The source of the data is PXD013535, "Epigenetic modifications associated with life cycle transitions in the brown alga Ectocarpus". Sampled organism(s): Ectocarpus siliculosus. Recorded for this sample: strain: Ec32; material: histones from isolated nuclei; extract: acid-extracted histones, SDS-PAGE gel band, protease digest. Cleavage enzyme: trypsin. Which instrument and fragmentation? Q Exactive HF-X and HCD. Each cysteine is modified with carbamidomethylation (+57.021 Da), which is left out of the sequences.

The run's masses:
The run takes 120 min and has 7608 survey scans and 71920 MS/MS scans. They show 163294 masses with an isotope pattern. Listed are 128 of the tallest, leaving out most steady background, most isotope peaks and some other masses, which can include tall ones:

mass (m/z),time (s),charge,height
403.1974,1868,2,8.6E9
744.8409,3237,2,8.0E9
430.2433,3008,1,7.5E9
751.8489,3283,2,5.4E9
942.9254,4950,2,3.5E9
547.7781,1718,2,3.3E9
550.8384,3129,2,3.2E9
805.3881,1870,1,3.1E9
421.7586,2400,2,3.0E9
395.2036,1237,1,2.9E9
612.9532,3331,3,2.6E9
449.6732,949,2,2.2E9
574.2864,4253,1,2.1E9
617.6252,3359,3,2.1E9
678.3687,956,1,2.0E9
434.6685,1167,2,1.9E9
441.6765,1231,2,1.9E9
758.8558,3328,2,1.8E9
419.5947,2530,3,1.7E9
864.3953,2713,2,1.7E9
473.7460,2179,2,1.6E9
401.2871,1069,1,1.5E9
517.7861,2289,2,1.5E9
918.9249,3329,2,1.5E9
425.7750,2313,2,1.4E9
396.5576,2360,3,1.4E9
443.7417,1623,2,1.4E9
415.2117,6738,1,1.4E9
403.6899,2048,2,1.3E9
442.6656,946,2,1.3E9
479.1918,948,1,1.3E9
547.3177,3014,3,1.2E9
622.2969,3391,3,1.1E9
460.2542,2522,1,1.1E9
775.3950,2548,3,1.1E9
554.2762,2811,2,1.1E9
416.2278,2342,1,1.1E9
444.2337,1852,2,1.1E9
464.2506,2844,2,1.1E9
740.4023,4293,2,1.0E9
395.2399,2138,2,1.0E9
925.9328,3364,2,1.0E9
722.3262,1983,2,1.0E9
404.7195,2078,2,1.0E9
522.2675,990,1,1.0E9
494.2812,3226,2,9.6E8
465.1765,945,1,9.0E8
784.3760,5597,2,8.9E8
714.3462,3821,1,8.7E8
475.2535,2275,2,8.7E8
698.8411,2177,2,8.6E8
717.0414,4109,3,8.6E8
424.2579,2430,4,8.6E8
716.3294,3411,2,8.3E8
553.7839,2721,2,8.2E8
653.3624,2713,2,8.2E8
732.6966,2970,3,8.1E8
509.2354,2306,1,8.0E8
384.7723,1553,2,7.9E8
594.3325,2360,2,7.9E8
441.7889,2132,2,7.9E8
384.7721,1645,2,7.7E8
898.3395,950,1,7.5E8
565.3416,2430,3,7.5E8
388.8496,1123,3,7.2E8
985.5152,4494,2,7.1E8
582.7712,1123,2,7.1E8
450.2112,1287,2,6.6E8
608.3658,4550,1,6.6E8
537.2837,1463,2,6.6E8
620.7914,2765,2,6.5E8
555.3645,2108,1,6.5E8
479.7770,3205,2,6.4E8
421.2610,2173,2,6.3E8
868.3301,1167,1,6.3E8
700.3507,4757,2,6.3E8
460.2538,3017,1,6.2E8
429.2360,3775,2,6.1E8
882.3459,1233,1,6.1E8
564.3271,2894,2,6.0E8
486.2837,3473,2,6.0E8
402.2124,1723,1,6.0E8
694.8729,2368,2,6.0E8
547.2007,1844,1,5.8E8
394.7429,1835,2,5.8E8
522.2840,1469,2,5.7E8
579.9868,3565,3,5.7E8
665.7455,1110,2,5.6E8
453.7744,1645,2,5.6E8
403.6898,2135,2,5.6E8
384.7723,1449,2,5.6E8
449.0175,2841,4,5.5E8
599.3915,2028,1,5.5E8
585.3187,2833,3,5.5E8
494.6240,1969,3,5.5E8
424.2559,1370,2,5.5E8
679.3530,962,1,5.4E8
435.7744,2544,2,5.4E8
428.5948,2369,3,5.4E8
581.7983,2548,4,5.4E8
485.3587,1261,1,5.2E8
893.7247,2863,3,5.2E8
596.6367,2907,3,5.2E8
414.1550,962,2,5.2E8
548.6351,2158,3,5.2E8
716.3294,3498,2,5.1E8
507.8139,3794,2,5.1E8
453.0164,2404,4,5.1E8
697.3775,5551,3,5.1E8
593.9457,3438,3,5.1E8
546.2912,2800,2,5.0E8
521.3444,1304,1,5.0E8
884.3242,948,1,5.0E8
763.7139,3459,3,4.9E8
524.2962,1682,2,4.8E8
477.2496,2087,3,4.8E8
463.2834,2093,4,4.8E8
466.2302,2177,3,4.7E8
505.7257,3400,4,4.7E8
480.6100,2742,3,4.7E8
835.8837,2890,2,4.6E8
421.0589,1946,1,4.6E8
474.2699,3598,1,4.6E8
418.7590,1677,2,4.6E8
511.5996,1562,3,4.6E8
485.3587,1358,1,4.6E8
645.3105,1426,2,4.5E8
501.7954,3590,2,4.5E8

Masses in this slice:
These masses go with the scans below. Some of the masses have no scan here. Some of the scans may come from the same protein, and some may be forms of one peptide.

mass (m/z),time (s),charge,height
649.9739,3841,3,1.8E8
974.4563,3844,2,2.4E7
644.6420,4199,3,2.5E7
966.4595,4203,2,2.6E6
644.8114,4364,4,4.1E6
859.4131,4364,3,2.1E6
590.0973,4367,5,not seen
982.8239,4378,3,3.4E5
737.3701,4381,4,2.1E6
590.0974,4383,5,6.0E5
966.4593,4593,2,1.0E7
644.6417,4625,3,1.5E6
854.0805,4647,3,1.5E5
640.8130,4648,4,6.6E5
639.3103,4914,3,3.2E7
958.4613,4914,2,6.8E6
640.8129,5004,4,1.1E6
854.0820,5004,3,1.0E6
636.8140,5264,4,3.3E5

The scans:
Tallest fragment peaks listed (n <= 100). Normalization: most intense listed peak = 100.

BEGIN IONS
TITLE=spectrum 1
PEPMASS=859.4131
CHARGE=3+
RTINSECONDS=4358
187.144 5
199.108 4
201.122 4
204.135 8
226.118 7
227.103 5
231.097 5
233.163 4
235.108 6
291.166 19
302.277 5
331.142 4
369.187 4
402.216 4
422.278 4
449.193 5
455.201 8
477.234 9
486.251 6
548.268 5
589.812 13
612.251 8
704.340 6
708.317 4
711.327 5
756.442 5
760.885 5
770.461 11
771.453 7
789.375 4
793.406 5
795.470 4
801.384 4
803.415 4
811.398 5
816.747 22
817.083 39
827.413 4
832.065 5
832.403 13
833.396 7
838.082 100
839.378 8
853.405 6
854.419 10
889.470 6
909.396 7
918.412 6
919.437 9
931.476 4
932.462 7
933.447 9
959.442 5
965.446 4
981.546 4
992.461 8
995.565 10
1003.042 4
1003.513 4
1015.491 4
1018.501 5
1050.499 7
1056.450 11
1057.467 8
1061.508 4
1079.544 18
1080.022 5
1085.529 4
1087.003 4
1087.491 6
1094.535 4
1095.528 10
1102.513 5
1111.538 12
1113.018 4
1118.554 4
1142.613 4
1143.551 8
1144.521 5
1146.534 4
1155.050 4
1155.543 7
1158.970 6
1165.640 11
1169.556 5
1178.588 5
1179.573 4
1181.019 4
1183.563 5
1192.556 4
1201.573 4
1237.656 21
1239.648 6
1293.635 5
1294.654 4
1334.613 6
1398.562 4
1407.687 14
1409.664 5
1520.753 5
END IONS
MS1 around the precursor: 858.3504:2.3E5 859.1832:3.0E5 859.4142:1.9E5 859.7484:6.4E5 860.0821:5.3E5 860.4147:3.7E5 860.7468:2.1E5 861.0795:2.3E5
Sequences that fit:
* RGM(ox)SIM(ox)NSFINDVFERVAGESGK - 99%
Annotated peaks:
  204.135 y2
  291.166 y3
  477.234 y5
  548.268 y6
  402.216 y8++
  932.462 y9
  1079.544 y10
  589.812 y11++
  1293.635 y12
  1407.687 y13
  704.340 y13++
  1520.753 y14
  760.885 y14++
  708.317 b6
  909.396 b8
  455.201 b8++
  1056.450 b9
  1169.556 b10
  965.446 b16++
  1050.499 b18++
  1143.551 b20++
  1201.573 y22-H2O++
  992.461 b9-CH4SO
  1334.613 b12-CH4SO
  838.082 p-CH4SO+++
  853.405 p-H2O+++

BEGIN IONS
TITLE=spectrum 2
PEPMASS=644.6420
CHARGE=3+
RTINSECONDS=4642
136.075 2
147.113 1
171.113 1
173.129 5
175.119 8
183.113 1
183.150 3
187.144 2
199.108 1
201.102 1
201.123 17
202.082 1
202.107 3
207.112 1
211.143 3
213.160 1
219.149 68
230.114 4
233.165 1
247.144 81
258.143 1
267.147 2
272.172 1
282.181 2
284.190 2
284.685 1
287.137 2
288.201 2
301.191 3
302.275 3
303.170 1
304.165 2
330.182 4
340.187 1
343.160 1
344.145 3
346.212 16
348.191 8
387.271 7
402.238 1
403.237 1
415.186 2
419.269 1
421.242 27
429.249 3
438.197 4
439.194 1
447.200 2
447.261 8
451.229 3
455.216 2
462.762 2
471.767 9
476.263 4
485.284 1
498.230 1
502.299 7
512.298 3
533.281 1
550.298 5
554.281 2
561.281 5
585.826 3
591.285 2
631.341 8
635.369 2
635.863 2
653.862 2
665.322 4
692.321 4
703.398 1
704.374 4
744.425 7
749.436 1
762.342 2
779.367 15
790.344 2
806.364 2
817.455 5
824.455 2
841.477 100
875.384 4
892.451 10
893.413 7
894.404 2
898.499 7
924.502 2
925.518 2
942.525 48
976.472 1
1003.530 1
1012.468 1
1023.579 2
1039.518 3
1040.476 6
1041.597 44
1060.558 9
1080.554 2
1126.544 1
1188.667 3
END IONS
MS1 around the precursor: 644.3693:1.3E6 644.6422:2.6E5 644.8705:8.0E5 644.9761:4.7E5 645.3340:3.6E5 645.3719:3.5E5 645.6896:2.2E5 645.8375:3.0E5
Sequences that fit:
* RGM(ox)SIMNSFINDVFER - 85%
* something unlisted - 15%
Annotated peaks:
  175.119 y1
  304.165 y2
  451.229 y3
  550.298 y4
  665.322 y5
  779.367 y6
  892.451 y7
  1039.518 y8
  1126.544 y9
  561.281 b5
  692.321 b6
  806.364 b7
  447.200 b8++
  287.137 y2-NH3
  762.342 y6-NH3
  875.384 b8-H2O
  438.197 b8-H2O++
  976.472 b9-CH4SO
Looks chimeric with: VFVTPLEDVIR, 2+, precursor 644.37. Ions: b2 247.144, y2 288.201, b3 346.212, y3 387.271, b4 447.261, y4 502.299, y5 631.341, y6 744.425, y7 841.477, y8 942.525, y9 1041.597, y10 1188.667

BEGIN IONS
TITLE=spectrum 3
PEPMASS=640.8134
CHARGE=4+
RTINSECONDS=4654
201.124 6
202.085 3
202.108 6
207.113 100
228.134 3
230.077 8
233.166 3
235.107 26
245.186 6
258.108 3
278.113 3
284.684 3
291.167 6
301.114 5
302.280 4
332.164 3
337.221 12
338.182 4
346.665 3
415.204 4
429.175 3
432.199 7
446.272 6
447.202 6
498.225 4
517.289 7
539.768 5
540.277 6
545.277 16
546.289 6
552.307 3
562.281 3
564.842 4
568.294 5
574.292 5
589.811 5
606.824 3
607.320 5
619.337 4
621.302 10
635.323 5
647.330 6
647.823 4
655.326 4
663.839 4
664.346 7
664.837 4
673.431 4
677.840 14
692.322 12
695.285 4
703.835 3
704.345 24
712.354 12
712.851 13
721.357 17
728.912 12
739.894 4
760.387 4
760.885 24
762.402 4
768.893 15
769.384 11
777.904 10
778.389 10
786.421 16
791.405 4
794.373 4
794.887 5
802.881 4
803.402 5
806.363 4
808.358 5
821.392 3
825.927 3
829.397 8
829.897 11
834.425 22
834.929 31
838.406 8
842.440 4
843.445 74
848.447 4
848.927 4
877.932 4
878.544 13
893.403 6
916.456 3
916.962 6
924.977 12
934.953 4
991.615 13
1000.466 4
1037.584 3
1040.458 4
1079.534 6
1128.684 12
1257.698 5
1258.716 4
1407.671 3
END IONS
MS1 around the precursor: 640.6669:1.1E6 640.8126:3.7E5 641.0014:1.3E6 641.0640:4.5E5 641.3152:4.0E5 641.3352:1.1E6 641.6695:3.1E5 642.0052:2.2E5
Compared with scan 1, the neutral mass is about 15.99 Da lighter. Recurring here: that scan's y3, y10, y11++, y13, y13++ and y14++. Shifted by that mass, divided by the ion's charge: scan 1's b6 to 692.322, b8 to 893.403, b8++ to 447.202, b9 to 1040.458.
Sequences that fit:
* RGMSIM(ox)NSFINDVFERVAGESGK - 98%
Annotated peaks:
  291.167 y3
  647.330 y7
  1079.534 y10
  540.277 y10++
  589.811 y11++
  1407.671 y13
  704.345 y13++
  760.885 y14++
  834.425 y15++
  877.932 y16++
  934.953 y17++
  432.199 b4
  545.277 b5
  692.322 b6
  346.665 b6++
  806.363 b7
  893.403 b8
  447.202 b8++
  1040.458 b9
  786.421 y8-NH3
  829.397 b8-CH4SO
  517.289 a5
  228.134 internal-VAG
  258.108 internal-AGE
  332.164 internal-MSI
  834.929 y15++ iso1

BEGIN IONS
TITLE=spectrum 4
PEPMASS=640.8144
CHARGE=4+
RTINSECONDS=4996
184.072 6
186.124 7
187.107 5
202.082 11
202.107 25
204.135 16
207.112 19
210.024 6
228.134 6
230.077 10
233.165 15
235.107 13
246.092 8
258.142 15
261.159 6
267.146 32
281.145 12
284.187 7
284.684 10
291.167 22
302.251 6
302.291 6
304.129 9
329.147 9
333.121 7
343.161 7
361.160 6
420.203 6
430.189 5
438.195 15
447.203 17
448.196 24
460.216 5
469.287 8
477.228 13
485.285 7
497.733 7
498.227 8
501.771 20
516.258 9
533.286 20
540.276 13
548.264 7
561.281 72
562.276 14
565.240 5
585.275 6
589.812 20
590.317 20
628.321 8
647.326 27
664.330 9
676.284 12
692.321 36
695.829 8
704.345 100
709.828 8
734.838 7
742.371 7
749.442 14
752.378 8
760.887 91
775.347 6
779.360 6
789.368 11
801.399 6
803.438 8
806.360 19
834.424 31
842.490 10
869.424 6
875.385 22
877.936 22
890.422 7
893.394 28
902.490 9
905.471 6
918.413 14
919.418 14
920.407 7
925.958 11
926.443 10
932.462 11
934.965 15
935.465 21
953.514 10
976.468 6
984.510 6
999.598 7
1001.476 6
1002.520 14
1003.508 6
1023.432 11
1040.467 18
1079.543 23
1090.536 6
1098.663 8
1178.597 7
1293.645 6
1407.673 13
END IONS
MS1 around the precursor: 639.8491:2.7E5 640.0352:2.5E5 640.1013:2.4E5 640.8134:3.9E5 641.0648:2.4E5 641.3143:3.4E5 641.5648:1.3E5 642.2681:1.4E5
The same precursor as scan 3, but 6 min later. A modification may sit on another residue here, which would move the fragments between the two sites. The peaks in common include that scan's y10++, y11++, y13, y13++, y14++, y15++, y16++ and y17++.
Sequences that fit:
* RGM(ox)SIMNSFINDVFERVAGESGK - 99%
Annotated peaks:
  204.135 y2
  291.167 y3
  420.203 y4
  477.228 y5
  548.264 y6
  647.326 y7
  803.438 y8
  932.462 y9
  1079.543 y10
  540.276 y10++
  1178.597 y11
  589.812 y11++
  1293.645 y12
  1407.673 y13
  704.345 y13++
  760.887 y14++
  834.424 y15++
  877.936 y16++
  934.965 y17++
  361.160 b3
  448.196 b4
  561.281 b5
  281.145 b5++
  692.321 b6
  806.360 b7
  893.394 b8
  447.203 b8++
  1040.467 b9
  186.124 y2-H2O
  187.107 y2-NH3
  695.829 y13-NH3++
  752.378 y14-NH3++
  869.424 y16-NH3++
  925.958 y17-H2O++
  926.443 y17-NH3++
  343.161 b3-H2O
  430.189 b4-H2O
  628.321 b6-CH4SO
  875.385 b8-H2O
  438.195 b8-H2O++
  976.468 b9-CH4SO
  1023.432 b9-NH3
  533.286 a5
  664.330 a6
  184.072 internal-NS-H2O
  202.082 internal-NS
  207.112 internal-SF-CO
  228.134 internal-IN
  230.077 internal-ND
  233.165 internal-FI-CO
  235.107 internal-SF
  246.092 internal-MN
  261.159 internal-FI
  329.147 internal-NDV
  333.121 internal-MNS
  590.317 y11++ iso1
  935.465 y17++ iso1

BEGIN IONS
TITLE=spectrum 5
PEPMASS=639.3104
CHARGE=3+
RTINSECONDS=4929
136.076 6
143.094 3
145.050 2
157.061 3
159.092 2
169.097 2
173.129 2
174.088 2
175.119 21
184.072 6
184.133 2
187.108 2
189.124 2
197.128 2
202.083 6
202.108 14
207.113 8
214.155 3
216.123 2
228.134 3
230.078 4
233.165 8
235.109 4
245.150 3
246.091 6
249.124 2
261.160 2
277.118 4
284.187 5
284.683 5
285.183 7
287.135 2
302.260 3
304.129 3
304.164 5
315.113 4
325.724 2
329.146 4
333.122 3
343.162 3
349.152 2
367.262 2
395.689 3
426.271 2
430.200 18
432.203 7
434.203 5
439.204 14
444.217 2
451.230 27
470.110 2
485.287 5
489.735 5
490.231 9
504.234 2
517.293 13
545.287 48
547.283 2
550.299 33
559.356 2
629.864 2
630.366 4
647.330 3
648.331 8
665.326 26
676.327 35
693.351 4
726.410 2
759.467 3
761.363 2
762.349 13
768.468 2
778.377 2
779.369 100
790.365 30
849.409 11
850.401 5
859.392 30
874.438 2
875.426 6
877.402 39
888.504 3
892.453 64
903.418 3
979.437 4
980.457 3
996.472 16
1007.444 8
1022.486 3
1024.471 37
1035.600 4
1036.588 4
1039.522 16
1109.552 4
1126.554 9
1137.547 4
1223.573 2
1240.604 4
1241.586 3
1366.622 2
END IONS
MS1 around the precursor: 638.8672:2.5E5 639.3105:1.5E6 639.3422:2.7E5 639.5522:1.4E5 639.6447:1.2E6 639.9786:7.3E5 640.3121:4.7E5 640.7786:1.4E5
Against scan 2, this peptide measures about 15.99 Da lighter. The peaks in common include that scan's y2, y3, y4, y5, y6, y7, y8 and y9. Shifted by that mass, divided by the ion's charge: that scan's b5 to 545.287, b6 to 676.327, b7 to 790.365, b8++ to 439.204.
Sequences that fit:
* RGMSIMNSFINDVFER - 99%
Annotated peaks:
  175.119 y1
  304.164 y2
  451.230 y3
  550.299 y4
  665.326 y5
  779.369 y6
  892.453 y7
  1039.522 y8
  1126.554 y9
  1240.604 y10
  432.203 b4
  545.287 b5
  676.327 b6
  790.365 b7
  395.689 b7++
  877.402 b8
  439.204 b8++
  1024.471 b9
  1137.547 b10
  1366.622 b12
  287.135 y2-NH3
  434.203 y3-NH3
  761.363 y6-H2O
  762.349 y6-NH3
  874.438 y7-H2O
  875.426 y7-NH3
  1022.486 y8-NH3
  1223.573 y10-NH3
  859.392 b8-H2O
  430.200 b8-H2O++
  1007.444 b9-NH3
  517.293 a5
  648.331 a6
  849.409 a8
  996.472 a9
  174.088 internal-NS-CO
  184.072 internal-NS-H2O
  202.083 internal-NS
  207.113 internal-SF-CO
  228.134 internal-IN
  230.078 internal-ND
  233.165 internal-FI-CO
  235.109 internal-SF
  246.091 internal-MN
  249.124 internal-FE-CO
  261.160 internal-FI
  277.118 internal-FE
  315.113 internal-MNS-H2O
  329.146 internal-NDV
  333.122 internal-MNS
  343.162 internal-IND
  349.152 internal-NSF
  490.231 internal-FIND

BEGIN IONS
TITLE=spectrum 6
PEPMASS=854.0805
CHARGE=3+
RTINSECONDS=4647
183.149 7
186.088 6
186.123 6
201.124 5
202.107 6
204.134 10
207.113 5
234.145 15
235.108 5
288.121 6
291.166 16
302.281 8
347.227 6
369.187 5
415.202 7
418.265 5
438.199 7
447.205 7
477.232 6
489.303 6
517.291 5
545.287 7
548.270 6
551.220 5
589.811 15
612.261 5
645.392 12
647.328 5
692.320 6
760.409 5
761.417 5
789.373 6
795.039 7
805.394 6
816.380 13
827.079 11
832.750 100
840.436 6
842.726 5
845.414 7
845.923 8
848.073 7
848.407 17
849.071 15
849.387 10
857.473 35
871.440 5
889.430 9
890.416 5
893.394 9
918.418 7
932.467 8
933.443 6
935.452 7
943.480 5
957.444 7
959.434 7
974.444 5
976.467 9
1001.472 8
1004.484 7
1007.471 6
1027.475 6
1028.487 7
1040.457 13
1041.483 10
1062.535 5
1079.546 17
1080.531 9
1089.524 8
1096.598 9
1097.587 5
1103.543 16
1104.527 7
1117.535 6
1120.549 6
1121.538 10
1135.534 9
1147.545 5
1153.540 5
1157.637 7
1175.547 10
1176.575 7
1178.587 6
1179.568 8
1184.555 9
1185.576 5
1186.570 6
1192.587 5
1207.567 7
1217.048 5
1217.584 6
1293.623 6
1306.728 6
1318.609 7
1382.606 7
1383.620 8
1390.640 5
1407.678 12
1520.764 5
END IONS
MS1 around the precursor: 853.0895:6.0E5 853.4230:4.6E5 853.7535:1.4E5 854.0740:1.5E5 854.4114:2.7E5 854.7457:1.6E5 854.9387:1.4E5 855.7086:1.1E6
The same neutral mass as scan 3, at another charge and at about the same time. Shared peaks include scan 3's b8, b8++, b9, y3, y7, y10, y11++ and y13.
Sequences that fit:
* RGMSIM(ox)NSFINDVFERVAGESGK - 90%
* RGM(ox)SIMNSFINDVFERVAGESGK - 10%
Annotated peaks (top candidate):
  204.134 y2
  291.166 y3
  477.232 y5
  548.270 y6
  647.328 y7
  932.467 y9
  1079.546 y10
  589.811 y11++
  1293.623 y12
  1407.678 y13
  1520.764 y14
  545.287 b5
  692.320 b6
  893.394 b8
  447.205 b8++
  1040.457 b9
  1153.540 b10
  1382.606 b12
  957.444 b16++
  1135.534 b20++
  1207.567 b22++
  186.123 y2-H2O
  1062.535 y10-NH3
  1390.640 y13-NH3
  438.199 b8-H2O++
  976.467 b9-CH4SO
  1318.609 b12-CH4SO
  517.291 a5
  832.750 p-CH4SO+++
  848.073 p-H2O+++
  848.407 p-NH3+++
  1383.620 b12 iso1

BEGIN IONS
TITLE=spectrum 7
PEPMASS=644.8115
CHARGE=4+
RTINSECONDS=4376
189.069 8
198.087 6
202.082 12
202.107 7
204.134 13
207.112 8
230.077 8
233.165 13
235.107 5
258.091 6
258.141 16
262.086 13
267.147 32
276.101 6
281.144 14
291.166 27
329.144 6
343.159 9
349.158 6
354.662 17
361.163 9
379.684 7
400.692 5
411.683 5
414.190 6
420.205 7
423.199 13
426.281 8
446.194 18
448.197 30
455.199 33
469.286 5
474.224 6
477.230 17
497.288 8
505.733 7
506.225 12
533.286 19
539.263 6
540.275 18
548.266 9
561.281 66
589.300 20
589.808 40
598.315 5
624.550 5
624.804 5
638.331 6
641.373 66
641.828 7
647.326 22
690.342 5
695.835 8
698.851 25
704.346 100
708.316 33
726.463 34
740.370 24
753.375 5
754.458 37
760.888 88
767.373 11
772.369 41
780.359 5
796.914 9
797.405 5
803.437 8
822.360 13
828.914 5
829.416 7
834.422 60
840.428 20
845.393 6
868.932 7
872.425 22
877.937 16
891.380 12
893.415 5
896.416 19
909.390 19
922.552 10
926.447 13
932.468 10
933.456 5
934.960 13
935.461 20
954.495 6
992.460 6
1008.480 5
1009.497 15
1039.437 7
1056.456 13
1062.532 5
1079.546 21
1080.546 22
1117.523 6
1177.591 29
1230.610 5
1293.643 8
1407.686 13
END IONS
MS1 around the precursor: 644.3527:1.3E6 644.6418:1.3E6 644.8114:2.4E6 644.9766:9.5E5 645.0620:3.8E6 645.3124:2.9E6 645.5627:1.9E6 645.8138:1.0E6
The same neutral mass as scan 1, in a different charge state and at about the same time. Shared peaks include that scan's y5, y6, y10, y11++, y12, y13, y13++ and y14++.
Sequences that fit:
* RGM(ox)SIM(ox)NSFINDVFERVAGESGK - 99%
Annotated peaks:
  204.134 y2
  291.166 y3
  420.205 y4
  477.230 y5
  548.266 y6
  803.437 y8
  1079.546 y10
  540.275 y10++
  589.808 y11++
  1293.643 y12
  1407.686 y13
  704.346 y13++
  760.888 y14++
  834.422 y15++
  877.937 y16++
  934.960 y17++
  1008.480 y18++
  361.163 b3
  448.197 b4
  561.281 b5
  281.144 b5++
  708.316 b6
  354.662 b6++
  822.360 b7
  411.683 b7++
  909.390 b8
  455.199 b8++
  1056.456 b9
  695.835 y13-NH3++
  868.932 y16-H2O++
  926.447 y17-NH3++
  845.393 b8-CH4SO
  891.380 b8-H2O
  446.194 b8-H2O++
  992.460 b9-CH4SO
  1039.437 b9-NH3
  533.286 a5
  202.082 internal-NS
  207.112 internal-SF-CO
  230.077 internal-ND
  235.107 internal-SF
  262.086 internal-M(ox)N
  329.144 internal-NDV
  343.159 internal-IND
  935.461 y17++ iso1
  1080.546 y10 iso1
Looks chimeric with: RIGVTNIPAIEEVNMFK, 3+, precursor 644.35. Ions: b4 426.281, y4 539.263, y5 638.331, b6 641.373, b7 754.458, y6 767.373, y7 896.416, b9 922.552, y8 1009.497, y10 1177.591

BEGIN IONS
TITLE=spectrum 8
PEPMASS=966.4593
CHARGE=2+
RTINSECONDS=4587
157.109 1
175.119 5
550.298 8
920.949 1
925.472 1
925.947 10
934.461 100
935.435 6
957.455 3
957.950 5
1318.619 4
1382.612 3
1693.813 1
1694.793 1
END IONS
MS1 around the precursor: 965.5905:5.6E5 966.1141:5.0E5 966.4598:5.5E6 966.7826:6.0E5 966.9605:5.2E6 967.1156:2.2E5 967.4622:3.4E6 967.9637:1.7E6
Sequences that fit:
* RGMSIM(ox)NSFINDVFER - 30%
* RGM(ox)SIMNSFINDVFER - 30%
* something unlisted - 40%
Annotated peaks (top candidate):
  175.119 y1
  550.298 y4
  1382.612 b12
  157.109 y1-H2O
  1318.619 b12-CH4SO
  934.461 p-CH4SO++
  957.455 p-H2O++
  957.950 p-NH3++

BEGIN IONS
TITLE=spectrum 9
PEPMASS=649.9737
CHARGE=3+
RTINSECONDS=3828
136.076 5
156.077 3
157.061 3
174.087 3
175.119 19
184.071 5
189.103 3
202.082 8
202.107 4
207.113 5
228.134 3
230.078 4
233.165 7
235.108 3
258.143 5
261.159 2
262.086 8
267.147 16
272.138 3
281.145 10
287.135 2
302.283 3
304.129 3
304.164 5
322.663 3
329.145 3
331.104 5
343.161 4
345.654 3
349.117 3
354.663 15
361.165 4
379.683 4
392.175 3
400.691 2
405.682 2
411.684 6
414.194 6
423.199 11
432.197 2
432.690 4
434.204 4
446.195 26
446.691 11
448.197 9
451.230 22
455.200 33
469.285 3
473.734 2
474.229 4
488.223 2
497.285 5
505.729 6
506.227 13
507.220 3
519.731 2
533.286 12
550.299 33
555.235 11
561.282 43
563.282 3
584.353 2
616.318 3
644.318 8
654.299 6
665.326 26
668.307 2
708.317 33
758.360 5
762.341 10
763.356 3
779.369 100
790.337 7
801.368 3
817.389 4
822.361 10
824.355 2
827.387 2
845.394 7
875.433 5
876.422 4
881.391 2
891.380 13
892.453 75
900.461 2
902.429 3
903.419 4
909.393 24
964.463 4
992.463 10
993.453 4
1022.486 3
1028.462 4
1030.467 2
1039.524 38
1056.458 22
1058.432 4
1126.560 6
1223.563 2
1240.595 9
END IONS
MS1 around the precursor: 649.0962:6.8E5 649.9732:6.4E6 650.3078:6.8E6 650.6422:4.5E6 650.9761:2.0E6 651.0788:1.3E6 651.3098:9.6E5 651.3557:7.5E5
Relative to scan 2, this peptide measures about 16.00 Da heavier. Recurring here: that scan's y2, y3, y4, y5, y6, y7, y8 and y9. Moved by the same mass, divided by the ion's charge: that scan's b6 to 708.317, b7 to 822.361, b8++ to 455.200.
Sequences that fit:
* RGM(ox)SIM(ox)NSFINDVFER - 99%
Annotated peaks:
  175.119 y1
  304.164 y2
  451.230 y3
  550.299 y4
  665.326 y5
  779.369 y6
  892.453 y7
  1039.524 y8
  1126.560 y9
  1240.595 y10
  361.165 b3
  448.197 b4
  561.282 b5
  281.145 b5++
  708.317 b6
  354.663 b6++
  822.361 b7
  411.684 b7++
  909.393 b8
  455.200 b8++
  1056.458 b9
  287.135 y2-NH3
  434.204 y3-NH3
  762.341 y6-NH3
  875.433 y7-NH3
  1022.486 y8-NH3
  1223.563 y10-NH3
  497.285 b5-CH4SO
  272.138 b5-H2O++
  644.318 b6-CH4SO
  345.654 b6-H2O++
  758.360 b7-CH4SO
  845.394 b8-CH4SO
  891.380 b8-H2O
  446.195 b8-H2O++
  446.691 b8-NH3++
  992.463 b9-CH4SO
  519.731 b9-H2O++
  533.286 a5
  1028.462 a9
  174.087 internal-NS-CO
  184.071 internal-NS-H2O
  202.082 internal-NS
  207.113 internal-SF-CO
  228.134 internal-IN
  230.078 internal-ND
  233.165 internal-FI-CO
  235.108 internal-SF
  261.159 internal-FI
  262.086 internal-M(ox)N
  329.145 internal-NDV
  343.161 internal-IND
  349.117 internal-M(ox)NS

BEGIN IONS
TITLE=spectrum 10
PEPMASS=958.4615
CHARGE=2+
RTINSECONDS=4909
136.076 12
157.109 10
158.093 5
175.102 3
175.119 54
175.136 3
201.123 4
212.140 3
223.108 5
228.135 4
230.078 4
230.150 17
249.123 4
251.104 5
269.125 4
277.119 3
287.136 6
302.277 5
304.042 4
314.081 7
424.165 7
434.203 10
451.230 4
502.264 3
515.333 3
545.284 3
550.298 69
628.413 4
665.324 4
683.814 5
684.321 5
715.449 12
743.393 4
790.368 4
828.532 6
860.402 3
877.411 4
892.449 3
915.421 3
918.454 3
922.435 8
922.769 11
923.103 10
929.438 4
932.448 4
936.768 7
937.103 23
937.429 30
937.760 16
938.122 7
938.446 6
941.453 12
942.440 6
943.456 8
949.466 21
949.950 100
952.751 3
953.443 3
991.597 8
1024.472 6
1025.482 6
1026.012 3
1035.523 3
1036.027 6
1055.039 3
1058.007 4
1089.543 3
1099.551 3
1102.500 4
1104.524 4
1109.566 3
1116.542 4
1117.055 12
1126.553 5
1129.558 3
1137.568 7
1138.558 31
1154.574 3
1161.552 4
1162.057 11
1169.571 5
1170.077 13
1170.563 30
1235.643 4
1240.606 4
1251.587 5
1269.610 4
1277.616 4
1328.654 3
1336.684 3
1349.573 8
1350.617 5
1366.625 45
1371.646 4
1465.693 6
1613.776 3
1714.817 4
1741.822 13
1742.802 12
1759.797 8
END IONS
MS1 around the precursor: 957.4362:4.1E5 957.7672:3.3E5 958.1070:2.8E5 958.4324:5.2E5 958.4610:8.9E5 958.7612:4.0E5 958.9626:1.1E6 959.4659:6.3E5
The same neutral mass as scan 5, at another charge and at about the same time. Shared peaks include scan 5's b12, y1, y3, y4, y5, y7, y9 and y10.
Sequences that fit:
* RGMSIMNSFINDVFER - 99%
Annotated peaks:
  175.119 y1
  451.230 y3
  550.298 y4
  665.324 y5
  892.449 y7
  1126.553 y9
  1240.606 y10
  1371.646 y11
  1759.797 y15
  545.284 b5
  790.368 b7
  877.411 b8
  1024.472 b9
  1137.568 b10
  1251.587 b11
  1366.625 b12
  683.814 b12++
  1465.693 b13
  1741.822 b15
  157.109 y1-H2O
  158.093 y1-NH3
  287.136 y2-NH3
  434.203 y3-NH3
  1742.802 y15-NH3
  1109.566 a10
  949.466 p-H2O++
  949.950 p-NH3++
  201.123 internal-SI
  228.135 internal-IN
  230.078 internal-ND
  249.123 internal-FE-CO
  277.119 internal-FE
  684.321 b12++ iso1
  1025.482 b9 iso1

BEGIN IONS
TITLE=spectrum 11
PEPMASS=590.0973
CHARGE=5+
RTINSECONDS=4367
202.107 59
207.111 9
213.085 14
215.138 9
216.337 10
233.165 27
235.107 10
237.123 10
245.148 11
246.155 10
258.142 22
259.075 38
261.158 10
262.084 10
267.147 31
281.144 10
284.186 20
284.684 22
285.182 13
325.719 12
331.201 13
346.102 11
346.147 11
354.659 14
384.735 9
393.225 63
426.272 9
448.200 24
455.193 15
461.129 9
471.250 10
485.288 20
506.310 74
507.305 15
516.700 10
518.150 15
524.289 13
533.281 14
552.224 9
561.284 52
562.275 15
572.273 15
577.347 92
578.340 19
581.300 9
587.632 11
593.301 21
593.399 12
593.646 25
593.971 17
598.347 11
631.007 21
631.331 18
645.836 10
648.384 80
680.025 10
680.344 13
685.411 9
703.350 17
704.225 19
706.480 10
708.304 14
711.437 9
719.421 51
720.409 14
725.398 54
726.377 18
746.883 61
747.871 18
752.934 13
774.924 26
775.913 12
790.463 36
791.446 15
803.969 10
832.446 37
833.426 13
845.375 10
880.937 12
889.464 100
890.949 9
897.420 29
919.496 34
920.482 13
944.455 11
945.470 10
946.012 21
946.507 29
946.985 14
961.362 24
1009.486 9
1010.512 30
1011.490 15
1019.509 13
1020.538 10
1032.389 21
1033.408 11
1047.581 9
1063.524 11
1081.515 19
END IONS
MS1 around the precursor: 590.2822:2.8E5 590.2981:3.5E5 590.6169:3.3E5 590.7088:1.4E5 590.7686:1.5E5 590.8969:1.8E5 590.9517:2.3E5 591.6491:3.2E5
Compared with scan 1, this peptide measures about 370.23 Da heavier. Recurring here: that scan's b6 and b8++. Moved by the same mass, divided by the ion's charge: that scan's y11++ to 774.924 (y14++ here), y13++ to 889.464 (y16++ here), y14++ to 946.012 (y17++ here).
Sequences that fit:
* RGM(ox)SIM(ox)NSFINDVFERVAGESGKLTR - 90%
Annotated peaks:
  331.201 y6++
  725.398 y13++
  774.924 y14++
  832.446 y15++
  889.464 y16++
  593.301 y16+++
  946.012 y17++
  631.007 y17+++
  680.025 y18+++
  448.200 b4
  561.284 b5
  281.144 b5++
  708.304 b6
  354.659 b6++
  455.193 b8++
  578.340 y11-H2O++
  880.937 y16-NH3++
  346.147 b6-NH3++
  946.507 y17++ iso1
Looks chimeric with: EM(ox)SDGWKEAAAALFAR, 3+, precursor 590.28. Ions: y2 246.155, y3 393.225, y4 506.310, y5 577.347, y6 648.384, y7 719.421, y9 919.496

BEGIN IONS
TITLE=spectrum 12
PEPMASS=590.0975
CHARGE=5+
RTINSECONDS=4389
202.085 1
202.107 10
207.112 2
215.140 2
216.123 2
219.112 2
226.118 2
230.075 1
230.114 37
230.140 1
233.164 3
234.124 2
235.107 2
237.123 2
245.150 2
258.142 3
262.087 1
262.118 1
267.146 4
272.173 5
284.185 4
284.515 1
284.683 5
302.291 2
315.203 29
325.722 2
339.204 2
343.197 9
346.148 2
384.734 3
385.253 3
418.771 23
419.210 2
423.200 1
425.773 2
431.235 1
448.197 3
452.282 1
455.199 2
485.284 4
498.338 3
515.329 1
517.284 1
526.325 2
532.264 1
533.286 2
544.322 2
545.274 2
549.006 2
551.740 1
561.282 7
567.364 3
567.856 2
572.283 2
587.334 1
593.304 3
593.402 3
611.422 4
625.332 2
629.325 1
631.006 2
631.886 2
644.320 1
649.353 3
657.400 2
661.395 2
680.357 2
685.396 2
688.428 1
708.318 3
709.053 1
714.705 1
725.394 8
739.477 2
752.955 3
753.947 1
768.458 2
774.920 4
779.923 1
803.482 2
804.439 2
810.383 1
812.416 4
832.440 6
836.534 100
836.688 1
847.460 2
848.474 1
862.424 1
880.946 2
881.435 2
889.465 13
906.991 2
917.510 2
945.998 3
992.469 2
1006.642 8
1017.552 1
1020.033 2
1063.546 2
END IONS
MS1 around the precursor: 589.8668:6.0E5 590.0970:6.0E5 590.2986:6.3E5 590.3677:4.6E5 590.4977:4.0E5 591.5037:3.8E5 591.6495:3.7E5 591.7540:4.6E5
Same precursor as scan 11 and at about the same time. Shared peaks include scan 11's b8++, y13++, y14++, y15++, y16++, y16+++, y17++ and y17+++.
Sequences that fit:
* RGM(ox)SIM(ox)NSFINDVFERVAGESGKLTR - 90%
Annotated peaks:
  661.395 y6
  847.460 y8
  1017.552 y10
  587.334 y11++
  725.394 y13++
  774.920 y14++
  832.440 y15++
  889.465 y16++
  593.304 y16+++
  945.998 y17++
  631.006 y17+++
  709.053 y19+++
  448.197 b4
  561.282 b5
  708.318 b6
  455.199 b8++
  880.946 y16-NH3++
  644.320 b6-CH4SO
  346.148 b6-NH3++
  533.286 a5
Looks chimeric with: TAGIPQLLLPR, 2+, precursor 589.87. Ions: b3 230.114, y2 272.173, b4 343.197, y3 385.253, y4 498.338, y5 611.422, y6 739.477, y7 836.534, y9 1006.642

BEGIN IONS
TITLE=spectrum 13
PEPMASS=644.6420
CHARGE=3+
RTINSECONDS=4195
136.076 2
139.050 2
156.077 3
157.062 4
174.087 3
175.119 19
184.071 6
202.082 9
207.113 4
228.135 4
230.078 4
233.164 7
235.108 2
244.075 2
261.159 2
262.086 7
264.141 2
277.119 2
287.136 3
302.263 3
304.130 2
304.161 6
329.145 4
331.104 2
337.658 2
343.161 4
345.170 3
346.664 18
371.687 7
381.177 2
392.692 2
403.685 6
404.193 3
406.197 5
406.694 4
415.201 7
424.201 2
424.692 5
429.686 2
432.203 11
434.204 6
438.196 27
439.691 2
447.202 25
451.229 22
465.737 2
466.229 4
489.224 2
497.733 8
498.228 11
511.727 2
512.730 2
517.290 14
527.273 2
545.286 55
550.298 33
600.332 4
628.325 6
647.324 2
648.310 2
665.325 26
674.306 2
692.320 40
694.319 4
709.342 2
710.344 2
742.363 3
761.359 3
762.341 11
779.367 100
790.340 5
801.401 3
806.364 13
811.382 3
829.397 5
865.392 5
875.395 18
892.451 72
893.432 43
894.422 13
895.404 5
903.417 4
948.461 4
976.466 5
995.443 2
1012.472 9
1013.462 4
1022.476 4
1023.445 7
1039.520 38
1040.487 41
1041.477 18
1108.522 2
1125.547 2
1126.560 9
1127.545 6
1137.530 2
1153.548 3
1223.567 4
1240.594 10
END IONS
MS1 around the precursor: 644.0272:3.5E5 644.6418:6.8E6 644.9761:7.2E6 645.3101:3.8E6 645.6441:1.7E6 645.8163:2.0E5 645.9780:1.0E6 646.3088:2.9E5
Same precursor as scan 2, but 7 min earlier. A modification may sit on another residue here, which would move the fragments between the two sites. Shared peaks include that scan's y2, y3, y4, y5, y6, y7, y8 and y9.
Sequences that fit:
* RGMSIM(ox)NSFINDVFER - 99%
Annotated peaks:
  175.119 y1
  304.161 y2
  451.229 y3
  550.298 y4
  665.325 y5
  779.367 y6
  892.451 y7
  1039.520 y8
  1126.560 y9
  1240.594 y10
  694.319 y11++
  345.170 b3
  432.203 b4
  545.286 b5
  692.320 b6
  346.664 b6++
  806.364 b7
  403.685 b7++
  447.202 b8++
  1153.548 b10
  287.136 y2-NH3
  434.204 y3-NH3
  761.359 y6-H2O
  762.341 y6-NH3
  1223.567 y10-NH3
  527.273 b5-H2O
  264.141 b5-H2O++
  628.325 b6-CH4SO
  674.306 b6-H2O
  337.658 b6-H2O++
  742.363 b7-CH4SO
  829.397 b8-CH4SO
  438.196 b8-H2O++
  976.466 b9-CH4SO
  1023.445 b9-NH3
  511.727 b9-H2O++
  517.290 a5
  1125.547 a10
  174.087 internal-NS-CO
  184.071 internal-NS-H2O
  202.082 internal-NS
  207.113 internal-SF-CO
  228.135 internal-IN
  230.078 internal-ND
  233.164 internal-FI-CO
  235.108 internal-SF
  261.159 internal-FI
  262.086 internal-M(ox)N
  277.119 internal-FE
  329.145 internal-NDV
  343.161 internal-IND

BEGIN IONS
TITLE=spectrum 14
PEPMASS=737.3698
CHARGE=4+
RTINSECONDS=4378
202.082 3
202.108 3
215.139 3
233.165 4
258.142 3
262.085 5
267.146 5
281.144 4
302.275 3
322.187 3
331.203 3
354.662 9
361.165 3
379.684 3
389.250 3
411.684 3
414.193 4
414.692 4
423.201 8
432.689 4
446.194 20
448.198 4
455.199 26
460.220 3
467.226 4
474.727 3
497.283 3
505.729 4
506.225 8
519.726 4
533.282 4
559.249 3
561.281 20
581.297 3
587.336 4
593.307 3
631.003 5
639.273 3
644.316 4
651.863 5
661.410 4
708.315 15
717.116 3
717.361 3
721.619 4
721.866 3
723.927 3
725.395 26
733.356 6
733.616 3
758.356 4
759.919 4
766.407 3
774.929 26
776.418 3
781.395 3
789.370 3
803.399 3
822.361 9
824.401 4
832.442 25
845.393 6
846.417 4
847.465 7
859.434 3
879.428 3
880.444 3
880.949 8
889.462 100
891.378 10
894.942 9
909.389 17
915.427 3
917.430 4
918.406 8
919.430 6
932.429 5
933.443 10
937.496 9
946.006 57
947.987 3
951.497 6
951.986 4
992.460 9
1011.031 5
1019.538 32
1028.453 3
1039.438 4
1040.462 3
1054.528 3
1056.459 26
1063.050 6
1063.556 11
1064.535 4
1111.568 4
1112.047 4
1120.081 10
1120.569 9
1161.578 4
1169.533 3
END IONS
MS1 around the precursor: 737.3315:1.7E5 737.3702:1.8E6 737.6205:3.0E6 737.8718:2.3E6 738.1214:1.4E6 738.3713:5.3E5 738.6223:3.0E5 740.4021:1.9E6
Same neutral mass as scan 11, at another charge and at about the same time. The peaks in common include scan 11's y6++, y13++, y14++, y15++, y16++, y16+++, y17++ and y17+++.
Sequences that fit:
* RGM(ox)SIM(ox)NSFINDVFERVAGESGKLTR - 99%
Annotated peaks:
  389.250 y3
  331.203 y6++
  847.465 y8
  587.336 y11++
  651.863 y12++
  725.395 y13++
  774.929 y14++
  832.442 y15++
  889.462 y16++
  593.307 y16+++
  946.006 y17++
  631.003 y17+++
  1019.538 y18++
  1063.050 y19++
  1120.081 y20++
  361.165 b3
  448.198 b4
  561.281 b5
  281.144 b5++
  708.315 b6
  354.662 b6++
  822.361 b7
  411.684 b7++
  909.389 b8
  455.199 b8++
  1056.459 b9
  1169.533 b10
  766.407 y14-NH3++
  880.949 y16-NH3++
  937.496 y17-NH3++
  1011.031 y18-NH3++
  1111.568 y20-NH3++
  497.283 b5-CH4SO
  644.316 b6-CH4SO
  758.356 b7-CH4SO
  845.393 b8-CH4SO
  891.378 b8-H2O
  446.194 b8-H2O++
  992.460 b9-CH4SO
  1039.438 b9-NH3
  519.726 b9-H2O++
  533.282 a5
  202.082 internal-NS
  215.139 internal-LT
  262.085 internal-M(ox)N
  1063.556 y19++ iso1

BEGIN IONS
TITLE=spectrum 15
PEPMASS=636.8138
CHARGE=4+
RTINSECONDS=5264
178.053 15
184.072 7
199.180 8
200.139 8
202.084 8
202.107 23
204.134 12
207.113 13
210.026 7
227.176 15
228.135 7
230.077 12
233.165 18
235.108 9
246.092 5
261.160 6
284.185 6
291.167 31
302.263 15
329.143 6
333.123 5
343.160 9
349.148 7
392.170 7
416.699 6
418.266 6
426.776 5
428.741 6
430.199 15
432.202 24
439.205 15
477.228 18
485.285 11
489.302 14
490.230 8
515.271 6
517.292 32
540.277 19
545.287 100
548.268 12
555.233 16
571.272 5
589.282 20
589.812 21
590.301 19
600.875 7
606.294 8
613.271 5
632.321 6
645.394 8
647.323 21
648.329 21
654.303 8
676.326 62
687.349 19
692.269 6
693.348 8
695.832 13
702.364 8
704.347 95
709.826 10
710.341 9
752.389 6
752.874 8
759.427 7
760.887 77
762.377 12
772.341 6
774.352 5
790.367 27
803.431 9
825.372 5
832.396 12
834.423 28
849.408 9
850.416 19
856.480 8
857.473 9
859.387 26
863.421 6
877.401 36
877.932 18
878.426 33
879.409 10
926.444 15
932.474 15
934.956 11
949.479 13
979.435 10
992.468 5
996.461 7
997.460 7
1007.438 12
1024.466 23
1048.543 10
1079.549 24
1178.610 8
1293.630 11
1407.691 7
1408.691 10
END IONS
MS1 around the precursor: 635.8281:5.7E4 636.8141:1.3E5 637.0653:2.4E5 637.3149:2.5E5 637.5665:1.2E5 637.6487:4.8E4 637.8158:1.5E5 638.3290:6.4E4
Relative to scan 6, the neutral mass is about 15.99 Da lighter. The peaks in common include that scan's y3, y5, y6, y9, y10, y11++, y12 and y13. Moved by the same mass, divided by the ion's charge: scan 6's b6 to 676.326, b8 to 877.401, b8++ to 439.205, b9 to 1024.466.
Sequences that fit:
* RGMSIMNSFINDVFERVAGESGK - 99%
Annotated peaks:
  204.134 y2
  291.167 y3
  477.228 y5
  548.268 y6
  803.431 y8
  932.474 y9
  1079.549 y10
  540.277 y10++
  1178.610 y11
  589.812 y11++
  1293.630 y12
  1407.691 y13
  704.347 y13++
  760.887 y14++
  834.423 y15++
  877.932 y16++
  934.956 y17++
  432.202 b4
  545.287 b5
  676.326 b6
  790.367 b7
  877.401 b8
  439.205 b8++
  1024.466 b9
  695.832 y13-NH3++
  926.444 y17-NH3++
  859.387 b8-H2O
  430.199 b8-H2O++
  1007.438 b9-NH3
  517.292 a5
  648.329 a6
  762.377 a7
  849.408 a8
  632.321 p-H2O++++
  200.139 internal-IN-CO
  207.113 internal-SF-CO
  228.135 internal-IN
  230.077 internal-ND
  233.165 internal-FI-CO
  235.108 internal-SF
  246.092 internal-MN
  261.160 internal-FI
  329.143 internal-NDV
  333.123 internal-MNS
  343.160 internal-IND
  349.148 internal-NSF
  490.230 internal-FIND
  878.426 y16++ iso1
  1408.691 y13 iso1

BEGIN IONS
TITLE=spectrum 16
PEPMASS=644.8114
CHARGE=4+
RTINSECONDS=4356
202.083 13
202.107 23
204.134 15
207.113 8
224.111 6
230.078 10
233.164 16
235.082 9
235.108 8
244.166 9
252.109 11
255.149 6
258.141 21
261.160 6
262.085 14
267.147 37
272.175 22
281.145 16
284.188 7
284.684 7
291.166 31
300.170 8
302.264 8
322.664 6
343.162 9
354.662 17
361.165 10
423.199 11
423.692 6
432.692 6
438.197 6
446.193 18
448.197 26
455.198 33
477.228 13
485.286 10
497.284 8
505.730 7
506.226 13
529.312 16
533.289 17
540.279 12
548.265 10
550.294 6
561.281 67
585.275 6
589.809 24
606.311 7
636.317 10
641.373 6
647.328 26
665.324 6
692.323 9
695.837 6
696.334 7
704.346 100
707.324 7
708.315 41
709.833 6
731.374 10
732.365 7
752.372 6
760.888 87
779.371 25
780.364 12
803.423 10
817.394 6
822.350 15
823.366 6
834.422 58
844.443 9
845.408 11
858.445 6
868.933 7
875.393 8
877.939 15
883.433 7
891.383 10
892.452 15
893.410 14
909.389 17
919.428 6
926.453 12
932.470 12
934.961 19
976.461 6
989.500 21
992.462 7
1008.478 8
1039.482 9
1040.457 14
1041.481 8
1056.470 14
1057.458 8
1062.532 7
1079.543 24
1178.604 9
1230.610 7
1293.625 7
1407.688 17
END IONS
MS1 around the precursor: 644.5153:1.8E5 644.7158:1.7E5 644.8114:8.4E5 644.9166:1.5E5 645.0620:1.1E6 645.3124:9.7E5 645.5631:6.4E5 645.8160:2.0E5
The same precursor as scan 7 and at about the same time. Recurring here: scan 7's y12, y13, y13++, y14++, y15++, y16++, y17++ and y18++.
Sequences that fit:
* RGM(ox)SIM(ox)NSFINDVFERVAGESGK - 99%
Annotated peaks:
  204.134 y2
  291.166 y3
  477.228 y5
  548.265 y6
  647.328 y7
  803.423 y8
  932.470 y9
  1079.543 y10
  540.279 y10++
  1178.604 y11
  589.809 y11++
  1293.625 y12
  1407.688 y13
  704.346 y13++
  760.888 y14++
  834.422 y15++
  877.939 y16++
  934.961 y17++
  1008.478 y18++
  361.165 b3
  448.197 b4
  561.281 b5
  281.145 b5++
  708.315 b6
  354.662 b6++
  822.350 b7
  909.389 b8
  455.198 b8++
  1056.470 b9
  585.275 b10++
  1062.532 y10-NH3
  695.837 y13-NH3++
  752.372 y14-NH3++
  868.933 y16-H2O++
  926.453 y17-NH3++
  497.284 b5-CH4SO
  891.383 b8-H2O
  446.193 b8-H2O++
  992.462 b9-CH4SO
  1041.481 b18-H2O++
  533.289 a5
  202.083 internal-NS
  207.113 internal-SF-CO
  230.078 internal-ND
  233.164 internal-FI-CO
  235.108 internal-SF
  261.160 internal-FI
  262.085 internal-M(ox)N
  343.162 internal-IND
  696.334 y13-NH3++ iso1

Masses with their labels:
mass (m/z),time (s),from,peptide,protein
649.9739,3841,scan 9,RGM(ox)SIM(ox)NSFINDVFER,Histone H2B (D7FWI8)
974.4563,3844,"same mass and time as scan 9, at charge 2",RGM(ox)SIM(ox)NSFINDVFER,Histone H2B (D7FWI8)
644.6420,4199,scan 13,RGMSIM(ox)NSFINDVFER,Histone H2B (D7FWI8)
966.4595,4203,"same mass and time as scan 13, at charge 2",RGMSIM(ox)NSFINDVFER,Histone H2B (D7FWI8)
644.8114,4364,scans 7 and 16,RGM(ox)SIM(ox)NSFINDVFERVAGESGK,Histone H2B (D7FWI8)
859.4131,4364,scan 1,RGM(ox)SIM(ox)NSFINDVFERVAGESGK,Histone H2B (D7FWI8)
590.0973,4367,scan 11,RGM(ox)SIM(ox)NSFINDVFERVAGESGKLTR,Histone H2B (D7FWI8)
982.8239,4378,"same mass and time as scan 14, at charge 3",RGM(ox)SIM(ox)NSFINDVFERVAGESGKLTR,Histone H2B (D7FWI8)
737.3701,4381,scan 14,RGM(ox)SIM(ox)NSFINDVFERVAGESGKLTR,Histone H2B (D7FWI8)
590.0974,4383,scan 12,RGM(ox)SIM(ox)NSFINDVFERVAGESGKLTR,Histone H2B (D7FWI8)
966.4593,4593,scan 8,RGMSIM(ox)NSFINDVFER (only a guess),"Histone H2B (D7FWI8), if the peptide is right"
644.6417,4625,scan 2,RGM(ox)SIMNSFINDVFER,Histone H2B (D7FWI8)
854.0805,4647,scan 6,RGMSIM(ox)NSFINDVFERVAGESGK (site uncertain),Histone H2B (D7FWI8)
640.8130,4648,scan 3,RGMSIM(ox)NSFINDVFERVAGESGK,Histone H2B (D7FWI8)
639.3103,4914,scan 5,RGMSIMNSFINDVFER,Histone H2B (D7FWI8)
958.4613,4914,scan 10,RGMSIMNSFINDVFER,Histone H2B (D7FWI8)
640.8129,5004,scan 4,RGM(ox)SIMNSFINDVFERVAGESGK,Histone H2B (D7FWI8)
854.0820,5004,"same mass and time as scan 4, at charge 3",RGM(ox)SIMNSFINDVFERVAGESGK,Histone H2B (D7FWI8)
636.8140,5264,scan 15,RGMSIMNSFINDVFERVAGESGK,Histone H2B (D7FWI8)

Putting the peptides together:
- Scans 1, 2, 3, 4, 5, 6, 7, 9, 10, 11, 12, 13, 14, 15 and 16: 3 peptides of Histone H2B (Esi_0037_0094, D7FWI8). These scans cover residues 49-74 of its 116 residues. Scan 8 may belong here too.